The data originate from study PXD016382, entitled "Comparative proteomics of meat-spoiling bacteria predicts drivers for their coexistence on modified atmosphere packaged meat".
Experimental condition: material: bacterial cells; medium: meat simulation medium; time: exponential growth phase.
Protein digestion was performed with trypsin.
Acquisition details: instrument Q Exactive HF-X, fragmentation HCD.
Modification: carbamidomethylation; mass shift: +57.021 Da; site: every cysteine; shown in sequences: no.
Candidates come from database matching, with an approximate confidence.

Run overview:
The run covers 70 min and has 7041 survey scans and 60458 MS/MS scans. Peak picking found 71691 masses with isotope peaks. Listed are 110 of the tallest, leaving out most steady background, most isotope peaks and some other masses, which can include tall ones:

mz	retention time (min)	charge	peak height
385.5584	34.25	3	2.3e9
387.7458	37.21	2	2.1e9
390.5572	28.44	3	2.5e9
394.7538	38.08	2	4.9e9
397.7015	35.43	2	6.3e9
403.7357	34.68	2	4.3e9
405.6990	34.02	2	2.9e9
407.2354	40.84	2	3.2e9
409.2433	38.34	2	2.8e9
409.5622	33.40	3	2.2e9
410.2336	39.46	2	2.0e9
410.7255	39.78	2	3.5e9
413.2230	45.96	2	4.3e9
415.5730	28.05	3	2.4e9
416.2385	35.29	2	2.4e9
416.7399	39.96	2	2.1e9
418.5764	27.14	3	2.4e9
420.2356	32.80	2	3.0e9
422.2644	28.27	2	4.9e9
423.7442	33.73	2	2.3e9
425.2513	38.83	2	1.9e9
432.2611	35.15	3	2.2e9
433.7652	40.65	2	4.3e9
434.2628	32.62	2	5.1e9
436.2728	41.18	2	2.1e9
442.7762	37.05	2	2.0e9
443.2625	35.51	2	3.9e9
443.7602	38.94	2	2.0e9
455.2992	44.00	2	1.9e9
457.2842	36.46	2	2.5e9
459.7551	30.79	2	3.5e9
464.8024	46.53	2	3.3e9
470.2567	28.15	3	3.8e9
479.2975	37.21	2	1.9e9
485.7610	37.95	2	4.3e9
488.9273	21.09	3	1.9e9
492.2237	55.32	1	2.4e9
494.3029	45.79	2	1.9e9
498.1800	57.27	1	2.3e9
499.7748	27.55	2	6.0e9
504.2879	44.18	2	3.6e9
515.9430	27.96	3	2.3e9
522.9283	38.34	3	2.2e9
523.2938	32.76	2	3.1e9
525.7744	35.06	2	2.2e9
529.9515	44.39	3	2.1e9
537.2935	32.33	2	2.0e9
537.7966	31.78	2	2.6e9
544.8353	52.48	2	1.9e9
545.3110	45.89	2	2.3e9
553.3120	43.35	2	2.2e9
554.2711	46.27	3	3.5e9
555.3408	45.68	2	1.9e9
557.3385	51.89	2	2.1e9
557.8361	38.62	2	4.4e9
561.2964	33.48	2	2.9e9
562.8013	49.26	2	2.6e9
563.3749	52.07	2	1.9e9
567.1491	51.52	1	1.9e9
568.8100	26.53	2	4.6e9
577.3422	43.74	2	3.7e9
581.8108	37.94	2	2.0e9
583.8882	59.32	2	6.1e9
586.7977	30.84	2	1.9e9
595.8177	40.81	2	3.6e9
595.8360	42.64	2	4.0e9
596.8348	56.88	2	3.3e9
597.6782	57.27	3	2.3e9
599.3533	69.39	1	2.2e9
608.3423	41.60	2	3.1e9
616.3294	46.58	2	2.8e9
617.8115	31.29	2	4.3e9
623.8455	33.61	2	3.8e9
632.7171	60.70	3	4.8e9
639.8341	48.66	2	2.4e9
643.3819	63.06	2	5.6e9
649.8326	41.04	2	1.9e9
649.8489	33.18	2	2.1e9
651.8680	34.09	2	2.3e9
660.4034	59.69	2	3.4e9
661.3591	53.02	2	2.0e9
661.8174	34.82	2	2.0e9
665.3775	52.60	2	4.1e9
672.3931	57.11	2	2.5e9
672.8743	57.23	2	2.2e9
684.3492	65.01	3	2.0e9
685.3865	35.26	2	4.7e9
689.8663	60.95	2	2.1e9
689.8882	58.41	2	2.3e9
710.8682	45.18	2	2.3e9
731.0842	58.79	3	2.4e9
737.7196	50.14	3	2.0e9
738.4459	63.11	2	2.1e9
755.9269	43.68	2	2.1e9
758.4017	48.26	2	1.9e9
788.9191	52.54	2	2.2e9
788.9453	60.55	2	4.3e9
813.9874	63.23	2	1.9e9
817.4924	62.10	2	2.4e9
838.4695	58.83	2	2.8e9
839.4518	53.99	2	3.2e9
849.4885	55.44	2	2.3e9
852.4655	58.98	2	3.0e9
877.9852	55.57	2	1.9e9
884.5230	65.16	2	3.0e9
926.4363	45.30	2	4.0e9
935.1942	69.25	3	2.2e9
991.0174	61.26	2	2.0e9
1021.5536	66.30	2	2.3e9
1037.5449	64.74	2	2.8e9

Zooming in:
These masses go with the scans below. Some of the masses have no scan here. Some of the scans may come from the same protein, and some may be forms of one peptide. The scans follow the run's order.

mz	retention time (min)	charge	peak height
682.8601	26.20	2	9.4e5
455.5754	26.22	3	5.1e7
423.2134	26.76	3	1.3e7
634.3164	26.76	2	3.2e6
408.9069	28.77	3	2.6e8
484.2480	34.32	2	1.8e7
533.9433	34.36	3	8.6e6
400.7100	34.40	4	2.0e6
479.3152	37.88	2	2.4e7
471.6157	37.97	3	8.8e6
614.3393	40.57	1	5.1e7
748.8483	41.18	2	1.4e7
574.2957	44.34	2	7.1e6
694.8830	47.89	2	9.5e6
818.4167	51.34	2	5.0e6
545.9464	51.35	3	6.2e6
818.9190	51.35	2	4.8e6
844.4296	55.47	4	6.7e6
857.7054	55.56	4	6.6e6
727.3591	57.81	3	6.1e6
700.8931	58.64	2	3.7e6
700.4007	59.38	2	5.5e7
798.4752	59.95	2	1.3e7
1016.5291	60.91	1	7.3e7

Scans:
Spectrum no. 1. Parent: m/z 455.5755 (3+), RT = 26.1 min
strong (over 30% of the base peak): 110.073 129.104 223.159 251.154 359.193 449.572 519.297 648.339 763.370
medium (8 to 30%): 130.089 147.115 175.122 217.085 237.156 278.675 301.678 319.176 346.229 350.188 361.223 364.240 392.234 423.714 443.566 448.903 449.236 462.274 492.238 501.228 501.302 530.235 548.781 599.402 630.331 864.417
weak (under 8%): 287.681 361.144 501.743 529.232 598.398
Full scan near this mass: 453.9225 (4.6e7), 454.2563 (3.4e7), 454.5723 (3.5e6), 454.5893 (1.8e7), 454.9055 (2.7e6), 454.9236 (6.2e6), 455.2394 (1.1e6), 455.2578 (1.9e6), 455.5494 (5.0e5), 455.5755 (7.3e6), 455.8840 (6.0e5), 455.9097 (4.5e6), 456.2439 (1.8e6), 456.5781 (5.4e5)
Fragment ions:
110.073,H immonium
175.122,y1
217.085,int(TD)
223.159,a2
251.154,b2
301.678,b5(2+)
346.229,b3-H2O
350.188,b6-H2O(2+)
359.193,b6(2+)
361.223,y3
364.240,b3
423.714,b7(2+)
449.572,parent-H2O(3+)
462.274,y4
492.238,y9-H2O(2+)
501.302,b4
519.297,y5
548.781,y10-H2O(2+)
630.331,y6-H2O
648.339,y6
763.370,y7
864.417,y8
Candidate: HILHTDEGTSVR
Conf.: almost certain, 99%
From: HTH cro/C1-type domain-containing protein (BTBSAS_10123, A0A1D2LX34)

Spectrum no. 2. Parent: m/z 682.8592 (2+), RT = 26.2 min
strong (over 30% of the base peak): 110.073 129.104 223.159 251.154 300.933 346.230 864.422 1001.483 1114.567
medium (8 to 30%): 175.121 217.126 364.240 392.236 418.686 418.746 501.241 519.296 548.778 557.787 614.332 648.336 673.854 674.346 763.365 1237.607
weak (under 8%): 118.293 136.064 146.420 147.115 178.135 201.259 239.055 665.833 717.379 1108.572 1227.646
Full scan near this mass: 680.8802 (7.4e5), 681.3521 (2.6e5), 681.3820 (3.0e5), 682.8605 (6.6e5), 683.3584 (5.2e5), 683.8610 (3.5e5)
The same neutral mass as scan 1, in a different charge state and at about the same time. Shared peaks include that scan's b2, b3, y1, y5, y6, y7 and y8.
Fragment ions:
110.073,H immonium
175.121,y1
223.159,a2
251.154,b2
346.230,b3-H2O
364.240,b3
501.241,y9(2+)
519.296,y5
548.778,y10-H2O(2+)
557.787,y10(2+)
614.332,y11(2+)
648.336,y6
673.854,parent-H2O(2+)
674.346,parent-NH3(2+)
717.379,b6
763.365,y7
864.422,y8
1001.483,y9
1114.567,y10
1227.646,y11
Candidate: HILHTDEGTSVR
Conf.: almost certain, 99%
From: HTH cro/C1-type domain-containing protein (BTBSAS_10123, A0A1D2LX34)

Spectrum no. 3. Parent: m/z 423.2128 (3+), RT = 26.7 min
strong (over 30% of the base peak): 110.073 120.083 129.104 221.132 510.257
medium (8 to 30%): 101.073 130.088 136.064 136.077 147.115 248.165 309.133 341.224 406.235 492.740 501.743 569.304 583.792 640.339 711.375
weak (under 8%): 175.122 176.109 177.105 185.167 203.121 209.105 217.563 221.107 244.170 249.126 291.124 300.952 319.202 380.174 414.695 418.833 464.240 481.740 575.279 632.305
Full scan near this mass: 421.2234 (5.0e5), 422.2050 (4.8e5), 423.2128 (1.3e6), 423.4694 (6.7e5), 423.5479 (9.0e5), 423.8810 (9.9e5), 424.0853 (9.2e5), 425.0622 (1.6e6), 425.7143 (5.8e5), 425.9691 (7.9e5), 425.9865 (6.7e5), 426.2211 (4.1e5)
Fragment ions:
110.073,H immonium
120.083,F immonium
129.104,y1-H2O
130.088,y1-NH3
136.077,Y immonium
147.115,y1
209.105,int(HA)
221.132,a2
248.165,y2
249.126,b2
309.133,int(GNH)
319.202,y3
380.174,int(GNHA)
406.235,y4
481.740,y9(2+)
501.743,y10-NH3(2+)
510.257,y10(2+)
569.304,y5
575.279,y11-NH3(2+)
583.792,y11(2+)
640.339,y6
711.375,y7
Candidate: TFGNHAAYSATK
Conf.: almost certain, 99%
From: Oxidoreductase (BTBSAS_20087, A0A2X0S1G7)

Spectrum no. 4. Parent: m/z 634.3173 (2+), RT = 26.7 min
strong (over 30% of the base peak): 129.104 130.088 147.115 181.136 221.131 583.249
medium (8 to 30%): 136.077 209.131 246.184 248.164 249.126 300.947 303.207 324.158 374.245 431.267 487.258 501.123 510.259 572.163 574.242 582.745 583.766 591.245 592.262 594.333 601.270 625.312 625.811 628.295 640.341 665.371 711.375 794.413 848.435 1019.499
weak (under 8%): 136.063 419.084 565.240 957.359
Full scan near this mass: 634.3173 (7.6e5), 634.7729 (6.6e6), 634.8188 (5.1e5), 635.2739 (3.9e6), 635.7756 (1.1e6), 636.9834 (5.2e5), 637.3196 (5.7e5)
Same neutral mass as scan 3, in a different charge state and at about the same time. Shared peaks include that scan's b2, y1, y2, y6, y7 and y10(2+).
Fragment ions:
129.104,y1-H2O
130.088,y1-NH3
136.077,Y immonium
147.115,y1
221.131,a2
248.164,y2
249.126,b2
510.259,y10(2+)
625.312,parent-H2O(2+)
625.811,parent-NH3(2+)
628.295,b6
640.341,y6
711.375,y7
848.435,y8
1019.499,y10
Candidate: TFGNHAAYSATK
Conf.: almost certain, 99%
From: Oxidoreductase (BTBSAS_20087, A0A2X0S1G7)

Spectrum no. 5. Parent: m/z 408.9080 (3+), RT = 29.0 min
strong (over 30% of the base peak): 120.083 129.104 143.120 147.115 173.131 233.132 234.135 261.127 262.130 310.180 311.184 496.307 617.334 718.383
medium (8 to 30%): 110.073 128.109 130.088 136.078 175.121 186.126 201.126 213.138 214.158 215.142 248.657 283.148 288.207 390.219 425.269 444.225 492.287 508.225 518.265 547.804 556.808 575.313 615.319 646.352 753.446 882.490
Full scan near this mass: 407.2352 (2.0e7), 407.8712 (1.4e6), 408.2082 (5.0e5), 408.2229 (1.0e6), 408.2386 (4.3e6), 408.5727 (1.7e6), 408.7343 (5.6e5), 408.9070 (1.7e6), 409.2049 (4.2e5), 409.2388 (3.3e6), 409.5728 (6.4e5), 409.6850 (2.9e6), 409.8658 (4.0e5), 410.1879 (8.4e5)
Fragment ions: none made
Candidate: not identified

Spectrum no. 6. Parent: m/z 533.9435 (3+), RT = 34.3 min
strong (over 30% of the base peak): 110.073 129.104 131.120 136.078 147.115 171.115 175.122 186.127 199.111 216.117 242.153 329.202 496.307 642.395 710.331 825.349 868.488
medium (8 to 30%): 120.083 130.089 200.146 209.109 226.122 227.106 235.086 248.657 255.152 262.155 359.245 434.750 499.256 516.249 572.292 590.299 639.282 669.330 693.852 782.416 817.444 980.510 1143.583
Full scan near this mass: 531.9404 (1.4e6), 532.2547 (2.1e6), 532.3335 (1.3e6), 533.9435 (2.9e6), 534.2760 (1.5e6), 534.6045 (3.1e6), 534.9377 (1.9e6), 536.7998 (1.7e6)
Fragment ions:
110.073,H immonium
136.078,Y immonium
175.122,y1
186.127,a2
248.657,y4(2+)
359.245,y3
496.307,y4
572.292,y9(2+)
693.852,y11(2+)
817.444,y7
980.510,y8
1143.583,y9
Candidate: NVDKYYGTYHALR
Conf.: almost certain, 99%
From: Amino acid ABC transporter ATP-binding protein (glnQ, A0A1D2KR30)

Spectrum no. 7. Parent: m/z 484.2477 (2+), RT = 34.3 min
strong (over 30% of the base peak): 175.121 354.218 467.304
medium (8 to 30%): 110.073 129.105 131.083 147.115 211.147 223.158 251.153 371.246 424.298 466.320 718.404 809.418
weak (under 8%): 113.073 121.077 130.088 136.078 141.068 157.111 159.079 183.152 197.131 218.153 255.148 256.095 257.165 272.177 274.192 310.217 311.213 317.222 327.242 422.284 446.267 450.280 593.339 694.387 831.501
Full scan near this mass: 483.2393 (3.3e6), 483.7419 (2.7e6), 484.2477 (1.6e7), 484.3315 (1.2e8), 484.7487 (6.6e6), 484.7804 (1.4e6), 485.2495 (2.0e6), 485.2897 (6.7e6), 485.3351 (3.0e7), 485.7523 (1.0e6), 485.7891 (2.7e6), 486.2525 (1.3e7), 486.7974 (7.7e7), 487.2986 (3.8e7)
Fragment ions:
129.105,y1-H2O
130.088,y1-NH3
131.083,a2
141.068,b2-H2O
147.115,y1
159.079,b2
218.153,y2
256.095,b3-H2O
317.222,y3
446.267,y4
593.339,y5
694.387,y6
809.418,y7
Candidate: GTDTFEVAK
Conf.: almost certain, 99%
From: HTH cro/C1-type domain-containing protein (BTBSAS_10123, A0A1D2LX34)

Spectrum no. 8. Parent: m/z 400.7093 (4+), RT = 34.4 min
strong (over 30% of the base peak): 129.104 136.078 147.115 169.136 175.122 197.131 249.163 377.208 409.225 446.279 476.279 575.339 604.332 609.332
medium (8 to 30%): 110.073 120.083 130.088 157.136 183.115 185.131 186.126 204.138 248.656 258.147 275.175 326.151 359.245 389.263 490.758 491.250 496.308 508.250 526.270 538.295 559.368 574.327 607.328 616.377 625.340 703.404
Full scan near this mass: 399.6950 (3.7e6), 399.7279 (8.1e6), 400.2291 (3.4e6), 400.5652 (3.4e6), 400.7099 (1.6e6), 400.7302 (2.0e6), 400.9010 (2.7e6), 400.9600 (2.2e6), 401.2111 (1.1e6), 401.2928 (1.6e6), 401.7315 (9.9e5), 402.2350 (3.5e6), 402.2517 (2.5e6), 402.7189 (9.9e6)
The same neutral mass as scan 6, at another charge and at about the same time. Shared peaks include that scan's y1, y3, y4 and y4(2+).
Fragment ions:
110.073,H immonium
136.078,Y immonium
175.122,y1
186.126,a2
248.656,y4(2+)
359.245,y3
409.225,y7(2+)
490.758,y8(2+)
496.308,y4
Candidate: NVDKYYGTYHALR
Conf.: highly likely, 90%
From: Amino acid ABC transporter ATP-binding protein (glnQ, A0A1D2KR30)
Another precursor seems to contribute: TSHISVVVTEK [z=3] - y1 147.115, b3 326.151, y3 377.208, y4 476.279, b5 526.270, b6 625.340

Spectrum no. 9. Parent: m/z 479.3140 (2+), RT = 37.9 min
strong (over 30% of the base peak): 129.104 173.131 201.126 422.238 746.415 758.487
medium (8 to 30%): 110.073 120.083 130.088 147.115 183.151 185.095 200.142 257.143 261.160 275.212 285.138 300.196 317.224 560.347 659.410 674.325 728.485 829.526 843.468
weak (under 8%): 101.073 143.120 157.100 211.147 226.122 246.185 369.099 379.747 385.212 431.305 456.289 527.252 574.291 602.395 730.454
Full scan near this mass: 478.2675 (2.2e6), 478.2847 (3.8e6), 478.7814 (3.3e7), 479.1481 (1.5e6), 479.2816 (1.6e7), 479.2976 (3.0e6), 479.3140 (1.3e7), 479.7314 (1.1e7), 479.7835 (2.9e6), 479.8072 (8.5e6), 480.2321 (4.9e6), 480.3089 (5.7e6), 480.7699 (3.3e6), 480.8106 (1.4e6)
Fragment ions:
130.088,y1-NH3
147.115,y1
261.160,y2
829.526,y8
Candidate: KTGLALLNK
Conf.: highly likely, 90%
From: Amino acid ABC transporter ATP-binding protein (glnQ, A0A1D2KR30)

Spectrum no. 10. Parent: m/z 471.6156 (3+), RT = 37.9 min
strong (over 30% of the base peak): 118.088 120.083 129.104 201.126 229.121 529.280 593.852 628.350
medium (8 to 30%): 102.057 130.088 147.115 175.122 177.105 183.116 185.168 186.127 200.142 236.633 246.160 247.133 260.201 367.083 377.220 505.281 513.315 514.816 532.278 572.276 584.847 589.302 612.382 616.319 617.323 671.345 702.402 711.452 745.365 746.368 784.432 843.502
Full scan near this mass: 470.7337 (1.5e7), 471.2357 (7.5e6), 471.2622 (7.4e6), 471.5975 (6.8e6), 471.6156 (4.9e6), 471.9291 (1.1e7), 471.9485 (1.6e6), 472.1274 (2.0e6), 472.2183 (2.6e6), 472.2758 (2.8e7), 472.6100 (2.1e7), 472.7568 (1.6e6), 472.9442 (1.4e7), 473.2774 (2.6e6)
Fragment ions:
102.057,E immonium
129.104,y1-H2O
130.088,y1-NH3
147.115,y1
186.127,b2
513.315,b5
532.278,y6
572.276,y7-NH3
589.302,y7
612.382,b6
711.452,b7
784.432,y9-NH3
Candidate: KGEVVVVIGPSGSGK
Conf.: highly likely, 90%
From: Amino acid ABC transporter ATP-binding protein (glnQ, A0A1D2KR30)

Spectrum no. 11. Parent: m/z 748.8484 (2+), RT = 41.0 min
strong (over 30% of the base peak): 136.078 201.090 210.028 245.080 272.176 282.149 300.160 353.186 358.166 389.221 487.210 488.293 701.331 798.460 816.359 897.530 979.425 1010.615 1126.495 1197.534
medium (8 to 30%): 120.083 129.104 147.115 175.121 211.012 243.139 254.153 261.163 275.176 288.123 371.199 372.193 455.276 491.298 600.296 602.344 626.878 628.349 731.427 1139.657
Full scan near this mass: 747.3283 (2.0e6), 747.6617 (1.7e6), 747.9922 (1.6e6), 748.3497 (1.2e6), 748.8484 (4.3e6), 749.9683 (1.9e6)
Fragment ions:
120.083,F immonium
136.078,Y immonium
175.121,y1
201.090,b2
282.149,b3-H2O
300.160,b3
353.186,b4-H2O
371.199,b4
389.221,int(AVAF)
701.331,y6
816.359,y7
979.425,y8
1126.495,y9
1197.534,y10
Candidate: EAVAFYDGPNEER
Conf.: almost certain, 99%
From: Amino acid ABC transporter ATP-binding protein (glnQ, A0A1D2KR30)

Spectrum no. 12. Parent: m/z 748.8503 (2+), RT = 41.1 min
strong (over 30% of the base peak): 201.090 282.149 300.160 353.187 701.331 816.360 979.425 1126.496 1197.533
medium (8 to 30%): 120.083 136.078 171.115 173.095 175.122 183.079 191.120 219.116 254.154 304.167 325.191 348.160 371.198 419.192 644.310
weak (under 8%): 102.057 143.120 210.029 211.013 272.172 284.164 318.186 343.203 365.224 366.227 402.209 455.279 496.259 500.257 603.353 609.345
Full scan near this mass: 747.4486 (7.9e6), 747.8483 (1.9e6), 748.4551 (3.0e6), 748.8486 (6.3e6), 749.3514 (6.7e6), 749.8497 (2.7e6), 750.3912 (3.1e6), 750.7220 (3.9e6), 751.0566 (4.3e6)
The same precursor as scan 11 and at about the same time. Recurring here: that scan's b3, b4, y1, y6, y7, y8, y9 and y10.
Fragment ions:
102.057,a1
120.083,F immonium
136.078,Y immonium
143.120,int(AV-CO)
171.115,int(AV)
173.095,a2
175.122,y1
183.079,b2-H2O
191.120,int(AF-CO)
201.090,b2
219.116,int(AF)
282.149,b3-H2O
300.160,b3
304.167,y2
318.186,int(VAF)
343.203,a4
353.187,b4-H2O
371.198,b4
500.257,b5-H2O
644.310,y5
701.331,y6
816.360,y7
979.425,y8
1126.496,y9
1197.533,y10
Candidate: EAVAFYDGPNEER
Conf.: almost certain, 99%
From: Amino acid ABC transporter ATP-binding protein (glnQ, A0A1D2KR30)

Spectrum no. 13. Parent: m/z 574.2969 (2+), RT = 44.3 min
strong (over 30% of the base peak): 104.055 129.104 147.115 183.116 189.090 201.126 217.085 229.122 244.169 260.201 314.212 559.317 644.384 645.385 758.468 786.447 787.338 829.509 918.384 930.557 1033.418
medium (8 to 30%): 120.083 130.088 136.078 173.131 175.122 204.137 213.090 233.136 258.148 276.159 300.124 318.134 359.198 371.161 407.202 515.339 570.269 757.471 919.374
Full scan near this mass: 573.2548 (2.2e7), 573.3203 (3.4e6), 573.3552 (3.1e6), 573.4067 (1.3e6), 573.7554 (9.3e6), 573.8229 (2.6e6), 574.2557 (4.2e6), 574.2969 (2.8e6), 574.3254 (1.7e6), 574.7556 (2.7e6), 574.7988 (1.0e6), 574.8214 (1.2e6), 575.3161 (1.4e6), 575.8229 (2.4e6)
Fragment ions:
104.055,M immonium
129.104,y1-H2O
130.088,y1-NH3
147.115,y1
213.090,b2-H2O
244.169,y2
258.148,int(GIS)
314.212,int(ISL)
359.198,y3
559.317,y5
786.447,y8
Candidate: ETMGGISLDPK
Conf.: almost certain, 99%
From: Oxidoreductase (BTBSAS_20087, A0A2X0S1G7)

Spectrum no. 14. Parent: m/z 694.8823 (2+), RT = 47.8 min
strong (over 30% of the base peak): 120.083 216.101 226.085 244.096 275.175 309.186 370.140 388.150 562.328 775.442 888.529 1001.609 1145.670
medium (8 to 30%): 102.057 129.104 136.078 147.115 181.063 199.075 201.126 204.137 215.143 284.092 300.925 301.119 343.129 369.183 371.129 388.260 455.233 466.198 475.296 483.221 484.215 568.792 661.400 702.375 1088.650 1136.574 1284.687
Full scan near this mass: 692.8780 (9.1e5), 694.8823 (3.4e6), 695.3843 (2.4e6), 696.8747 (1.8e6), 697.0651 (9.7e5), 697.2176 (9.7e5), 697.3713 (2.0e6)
Fragment ions:
102.057,E immonium
129.104,y1-H2O
147.115,y1
201.126,int(SI)
204.137,y2
216.101,a2
226.085,b2-H2O
244.096,b2
275.175,y3
284.092,b3-NH3
301.119,b3
370.140,b4-H2O
371.129,b4-NH3
388.150,b4
388.260,y4
475.296,y5
484.215,b5-NH3
562.328,y6
661.400,y7
775.442,y8
888.529,y9
1001.609,y10
1088.650,y11
1145.670,y12
Candidate: NEGSIINVSSIAGK
Conf.: almost certain, 99%
From: Oxidoreductase (BTBSAS_20087, A0A2X0S1G7)

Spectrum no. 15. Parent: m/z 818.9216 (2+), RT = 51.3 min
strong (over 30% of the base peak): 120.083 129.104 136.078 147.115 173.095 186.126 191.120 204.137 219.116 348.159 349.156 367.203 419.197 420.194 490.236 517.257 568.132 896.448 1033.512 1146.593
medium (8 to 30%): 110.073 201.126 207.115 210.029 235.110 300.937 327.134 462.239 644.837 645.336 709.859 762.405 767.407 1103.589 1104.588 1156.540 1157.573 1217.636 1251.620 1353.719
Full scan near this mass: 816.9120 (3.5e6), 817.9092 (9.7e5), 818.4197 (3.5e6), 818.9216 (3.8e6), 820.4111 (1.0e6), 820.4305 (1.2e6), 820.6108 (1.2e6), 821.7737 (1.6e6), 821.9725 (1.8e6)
Fragment ions:
110.073,H immonium
120.083,F immonium
129.104,y1-H2O
136.078,Y immonium
147.115,y1
186.126,y2-H2O
191.120,a2
201.126,int(SI)
204.137,y2
219.116,b2
348.159,b3
367.203,y3
419.197,b4
462.239,a5
490.236,b5
517.257,y9(2+)
644.837,y12(2+)
645.336,y12(2+) isotope
767.407,y7
896.448,y8
1033.512,y9
1146.593,y10
1156.540,b11
1217.636,y11
1251.620,b12-H2O
Candidate: AFEAAIHEAESIYGK via the M+1 peak
Conf.: almost certain, 99%
From: Oxidoreductase (BTBSAS_20087, A0A2X0S1G7)

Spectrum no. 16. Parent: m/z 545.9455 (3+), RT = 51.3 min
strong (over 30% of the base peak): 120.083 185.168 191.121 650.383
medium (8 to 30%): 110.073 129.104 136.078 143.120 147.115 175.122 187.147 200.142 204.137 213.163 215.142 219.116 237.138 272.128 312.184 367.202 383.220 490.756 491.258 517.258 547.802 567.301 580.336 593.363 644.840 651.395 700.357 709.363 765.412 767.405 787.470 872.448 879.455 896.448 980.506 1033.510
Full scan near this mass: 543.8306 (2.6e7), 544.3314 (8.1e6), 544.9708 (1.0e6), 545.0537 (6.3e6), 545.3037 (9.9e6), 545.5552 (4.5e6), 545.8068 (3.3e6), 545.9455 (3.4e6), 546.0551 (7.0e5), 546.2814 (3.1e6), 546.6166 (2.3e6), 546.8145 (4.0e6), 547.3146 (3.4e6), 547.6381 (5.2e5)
Fragment ions:
110.073,H immonium
120.083,F immonium
129.104,y1-H2O
136.078,Y immonium
147.115,y1
191.121,a2
204.137,y2
219.116,b2
272.128,int(EAA)
367.202,y3
517.258,y9(2+)
644.840,y12(2+)
700.357,y13-H2O(2+)
709.363,y13(2+)
767.405,y7
896.448,y8
1033.510,y9
Candidate: AFEAAIHEAESIYGK
Conf.: almost certain, 99%
From: Oxidoreductase (BTBSAS_20087, A0A2X0S1G7)

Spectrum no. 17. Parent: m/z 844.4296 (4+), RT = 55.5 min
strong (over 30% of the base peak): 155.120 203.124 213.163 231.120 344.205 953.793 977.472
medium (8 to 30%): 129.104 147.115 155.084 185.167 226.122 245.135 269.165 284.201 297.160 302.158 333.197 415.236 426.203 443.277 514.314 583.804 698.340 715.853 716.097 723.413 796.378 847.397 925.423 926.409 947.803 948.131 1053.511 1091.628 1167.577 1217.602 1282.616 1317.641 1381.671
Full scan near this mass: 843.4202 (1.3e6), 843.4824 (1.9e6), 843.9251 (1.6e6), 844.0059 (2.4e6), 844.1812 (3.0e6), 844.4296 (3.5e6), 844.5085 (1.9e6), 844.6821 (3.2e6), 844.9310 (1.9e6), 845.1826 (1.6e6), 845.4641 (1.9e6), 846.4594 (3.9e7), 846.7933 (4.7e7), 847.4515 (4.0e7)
Fragment ions:
129.104,y1-H2O
147.115,y1
155.084,int(PG)
185.167,int(LV-CO)
203.124,a2
213.163,int(LV)
226.122,int(APG)
231.120,b2
245.135,int(ML)
284.201,int(LVA)
297.160,int(APGA)
333.197,y2
344.205,b3
426.203,int(PGAAE)
443.277,b4
514.314,b5
583.804,y9(2+)
698.340,y11(2+)
796.378,y6
925.423,y7
953.793,y25(3+)
977.472,y26(3+)
1053.511,y8
1217.602,y20(2+)
1317.641,y22(2+)
1381.671,y24(2+)
Candidate: VMLVAPGAAETELLQHTTDNDIKEGYNEWK via the M+2 peak
Conf.: highly likely, 90%
From: Oxidoreductase (BTBSAS_20087, A0A2X0S1G7)

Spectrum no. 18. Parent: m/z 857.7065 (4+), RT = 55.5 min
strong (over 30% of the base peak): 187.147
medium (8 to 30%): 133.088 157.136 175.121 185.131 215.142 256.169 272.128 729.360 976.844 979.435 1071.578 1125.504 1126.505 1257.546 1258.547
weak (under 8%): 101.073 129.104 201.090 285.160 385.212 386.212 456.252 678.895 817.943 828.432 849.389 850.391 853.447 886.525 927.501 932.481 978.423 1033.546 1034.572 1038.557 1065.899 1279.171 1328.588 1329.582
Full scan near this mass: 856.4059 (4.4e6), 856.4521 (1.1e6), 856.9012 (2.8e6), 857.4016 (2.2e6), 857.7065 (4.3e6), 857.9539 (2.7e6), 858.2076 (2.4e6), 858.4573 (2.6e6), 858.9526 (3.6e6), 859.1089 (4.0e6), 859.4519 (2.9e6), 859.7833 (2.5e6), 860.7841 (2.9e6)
Fragment ions:
175.121,y1
187.147,a2
215.142,b2
285.160,int(ING)
386.212,b4
678.895,y12(2+)
817.943,y14(2+)
853.447,b8-NH3
886.525,y8
932.481,y16(2+)
976.844,y26(3+)
1033.546,y28(3+)
1038.557,y18(2+)
1279.171,y23(2+)
Candidate: TINGLEEISSGHLLVNDYDLNDKGTNINIVR via the M+1 peak
Conf.: more likely than not, 80%
Not ruled out: TIN[Deamidated]GLEEISSGHLLVNDYDLNDKGTNINIVR, less likely, 10%
The extra dalton could be deamidation or an isotope peak.
From: Amino acid ABC transporter ATP-binding protein (glnQ, A0A1D2KR30)

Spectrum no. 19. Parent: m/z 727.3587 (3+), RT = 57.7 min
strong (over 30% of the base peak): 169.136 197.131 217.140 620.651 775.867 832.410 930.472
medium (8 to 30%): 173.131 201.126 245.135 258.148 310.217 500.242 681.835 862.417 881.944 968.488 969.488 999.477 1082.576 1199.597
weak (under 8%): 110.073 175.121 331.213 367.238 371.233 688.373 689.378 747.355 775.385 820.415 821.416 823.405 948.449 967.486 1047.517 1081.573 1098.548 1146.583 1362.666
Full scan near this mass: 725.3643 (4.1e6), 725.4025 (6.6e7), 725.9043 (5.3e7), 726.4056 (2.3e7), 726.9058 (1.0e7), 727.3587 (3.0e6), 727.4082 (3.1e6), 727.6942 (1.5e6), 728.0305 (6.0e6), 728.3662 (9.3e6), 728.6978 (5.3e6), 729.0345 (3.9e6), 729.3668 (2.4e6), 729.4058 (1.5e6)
Fragment ions:
110.073,H immonium
173.131,a2
175.121,y1
201.126,b2
948.449,y8
1047.517,y9
1146.583,y10
Candidate: SLAQDGMTMVVVTHEMGFAR
Conf.: highly likely, 90%
From: Amino acid ABC transporter ATP-binding protein (glnQ, A0A1D2KR30)

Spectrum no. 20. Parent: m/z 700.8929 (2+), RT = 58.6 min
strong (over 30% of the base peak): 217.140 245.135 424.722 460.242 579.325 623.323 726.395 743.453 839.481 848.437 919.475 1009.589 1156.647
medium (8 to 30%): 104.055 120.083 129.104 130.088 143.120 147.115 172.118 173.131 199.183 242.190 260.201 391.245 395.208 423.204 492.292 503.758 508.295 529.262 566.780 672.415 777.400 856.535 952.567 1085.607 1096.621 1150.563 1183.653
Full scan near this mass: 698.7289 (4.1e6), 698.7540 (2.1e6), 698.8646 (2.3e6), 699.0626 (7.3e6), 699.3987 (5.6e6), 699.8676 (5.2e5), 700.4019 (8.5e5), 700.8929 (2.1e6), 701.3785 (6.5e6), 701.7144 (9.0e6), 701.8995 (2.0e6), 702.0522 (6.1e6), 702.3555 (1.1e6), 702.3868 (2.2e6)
Fragment ions:
104.055,M immonium
217.140,a2
245.135,b2
672.415,y6
743.453,y7
856.535,y8
952.567,y9-H2O
1085.607,y10
1156.647,y11
Candidate: MIAN[Deamidated]NLAALLAER
Conf.: more likely than not, 65%
Not ruled out: MIANN[Deamidated]LAALLAER, less likely, 20%
Positional isomers that this scan does not fully resolve.
From: HTH cro/C1-type domain-containing protein (BTBSAS_10123, A0A1D2LX34)

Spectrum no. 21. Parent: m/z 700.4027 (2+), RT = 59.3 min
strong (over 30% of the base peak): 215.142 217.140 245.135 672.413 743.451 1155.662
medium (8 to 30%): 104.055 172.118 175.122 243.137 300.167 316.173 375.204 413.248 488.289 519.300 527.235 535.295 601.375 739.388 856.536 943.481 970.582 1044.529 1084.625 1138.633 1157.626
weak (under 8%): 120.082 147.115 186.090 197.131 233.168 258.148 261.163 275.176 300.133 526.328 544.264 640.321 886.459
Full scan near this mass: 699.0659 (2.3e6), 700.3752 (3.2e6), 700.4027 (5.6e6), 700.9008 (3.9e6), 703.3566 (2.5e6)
Fragment ions:
104.055,M immonium
175.122,y1
186.090,int(AN)
217.140,a2
245.135,b2
300.133,int(ANN)
316.173,b3
375.204,y3
488.289,y4
527.235,b5-NH3
544.264,b5
601.375,y5
640.321,b6-NH3
672.413,y6
743.451,y7
856.536,y8
970.582,y9
1084.625,y10
1138.633,y11-NH3
1155.662,y11
Candidate: MIANNLAALLAER
Conf.: almost certain, 99%
From: HTH cro/C1-type domain-containing protein (BTBSAS_10123, A0A1D2LX34)

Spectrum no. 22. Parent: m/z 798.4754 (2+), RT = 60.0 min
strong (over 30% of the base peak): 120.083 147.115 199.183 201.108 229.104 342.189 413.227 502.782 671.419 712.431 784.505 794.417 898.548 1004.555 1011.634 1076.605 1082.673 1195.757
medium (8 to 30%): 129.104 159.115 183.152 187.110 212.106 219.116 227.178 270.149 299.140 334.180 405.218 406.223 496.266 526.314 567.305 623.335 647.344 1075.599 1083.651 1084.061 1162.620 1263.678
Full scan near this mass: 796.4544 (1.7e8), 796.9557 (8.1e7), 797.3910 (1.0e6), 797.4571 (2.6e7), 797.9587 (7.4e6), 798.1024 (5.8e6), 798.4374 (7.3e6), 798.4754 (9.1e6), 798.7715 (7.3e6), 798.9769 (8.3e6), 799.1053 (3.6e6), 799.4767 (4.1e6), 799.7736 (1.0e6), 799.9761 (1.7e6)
Fragment ions:
129.104,y1-H2O
147.115,y1
201.108,int(PM-CO)
212.106,int(PN)
229.104,int(PM)
270.149,b3
342.189,int(PML)
413.227,int(APML)
496.266,b5-H2O
526.314,int(PMLAL)
567.305,b6-H2O
671.419,y6
712.431,y13(2+)
784.505,y7
898.548,y8
1011.634,y9
1082.673,y10
1195.757,y11
Candidate: TAPMLALNLPNTLVK
Conf.: almost certain, 99%
From: Oxidoreductase (BTBSAS_20087, A0A2X0S1G7)

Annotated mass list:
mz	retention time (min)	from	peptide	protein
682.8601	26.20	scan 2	HILHTDEGTSVR	HTH cro/C1-type domain-containing protein (A0A1D2LX34)
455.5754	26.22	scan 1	HILHTDEGTSVR	HTH cro/C1-type domain-containing protein (A0A1D2LX34)
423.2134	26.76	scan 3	TFGNHAAYSATK	Oxidoreductase (A0A2X0S1G7)
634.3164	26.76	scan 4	TFGNHAAYSATK	Oxidoreductase (A0A2X0S1G7)
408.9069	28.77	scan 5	no label	-
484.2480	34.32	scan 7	GTDTFEVAK	HTH cro/C1-type domain-containing protein (A0A1D2LX34)
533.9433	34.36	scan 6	NVDKYYGTYHALR	glnQ
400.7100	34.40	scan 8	NVDKYYGTYHALR	glnQ
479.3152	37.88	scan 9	KTGLALLNK	glnQ
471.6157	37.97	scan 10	KGEVVVVIGPSGSGK	glnQ
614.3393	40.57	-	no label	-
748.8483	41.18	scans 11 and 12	EAVAFYDGPNEER	glnQ
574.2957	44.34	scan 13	ETMGGISLDPK	Oxidoreductase (A0A2X0S1G7)
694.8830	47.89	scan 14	NEGSIINVSSIAGK	Oxidoreductase (A0A2X0S1G7)
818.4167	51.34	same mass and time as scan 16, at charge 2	AFEAAIHEAESIYGK	Oxidoreductase (A0A2X0S1G7)
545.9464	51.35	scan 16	AFEAAIHEAESIYGK	Oxidoreductase (A0A2X0S1G7)
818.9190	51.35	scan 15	AFEAAIHEAESIYGK via the M+1 peak	Oxidoreductase (A0A2X0S1G7)
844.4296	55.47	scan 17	VMLVAPGAAETELLQHTTDNDIKEGYNEWK via the M+2 peak	Oxidoreductase (A0A2X0S1G7)
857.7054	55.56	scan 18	TINGLEEISSGHLLVNDYDLNDKGTNINIVR via the M+1 peak (uncertain)	glnQ
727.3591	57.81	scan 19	SLAQDGMTMVVVTHEMGFAR	glnQ
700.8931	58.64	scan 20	MIAN[Deamidated]NLAALLAER (site uncertain)	HTH cro/C1-type domain-containing protein (A0A1D2LX34)
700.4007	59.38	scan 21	MIANNLAALLAER	HTH cro/C1-type domain-containing protein (A0A1D2LX34)
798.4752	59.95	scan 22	TAPMLALNLPNTLVK	Oxidoreductase (A0A2X0S1G7)
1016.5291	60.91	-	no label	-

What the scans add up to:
- Scans 1, 2, 7, 20 and 21: 3 peptides of HTH cro/C1-type domain-containing protein (BTBSAS_10123, A0A1D2LX34). These scans cover residues 1-13, 104-112 and 118-129 of its 202 residues.
- Scans 3, 4, 13, 14, 15, 16, 17 and 22: 6 peptides of Oxidoreductase (BTBSAS_20087, A0A2X0S1G7). These scans cover residues 36-50, 59-73, 123-136, 138-149 and 170-210 of its 240 residues.
- Scans 6, 8, 9, 10, 11, 12, 18 and 19: 6 peptides of Amino acid ABC transporter ATP-binding protein (glnQ, A0A1D2KR30). These scans cover residues 6-18, 26-40, 46-76, 115-123, 181-200 and 219-231 of its 242 residues.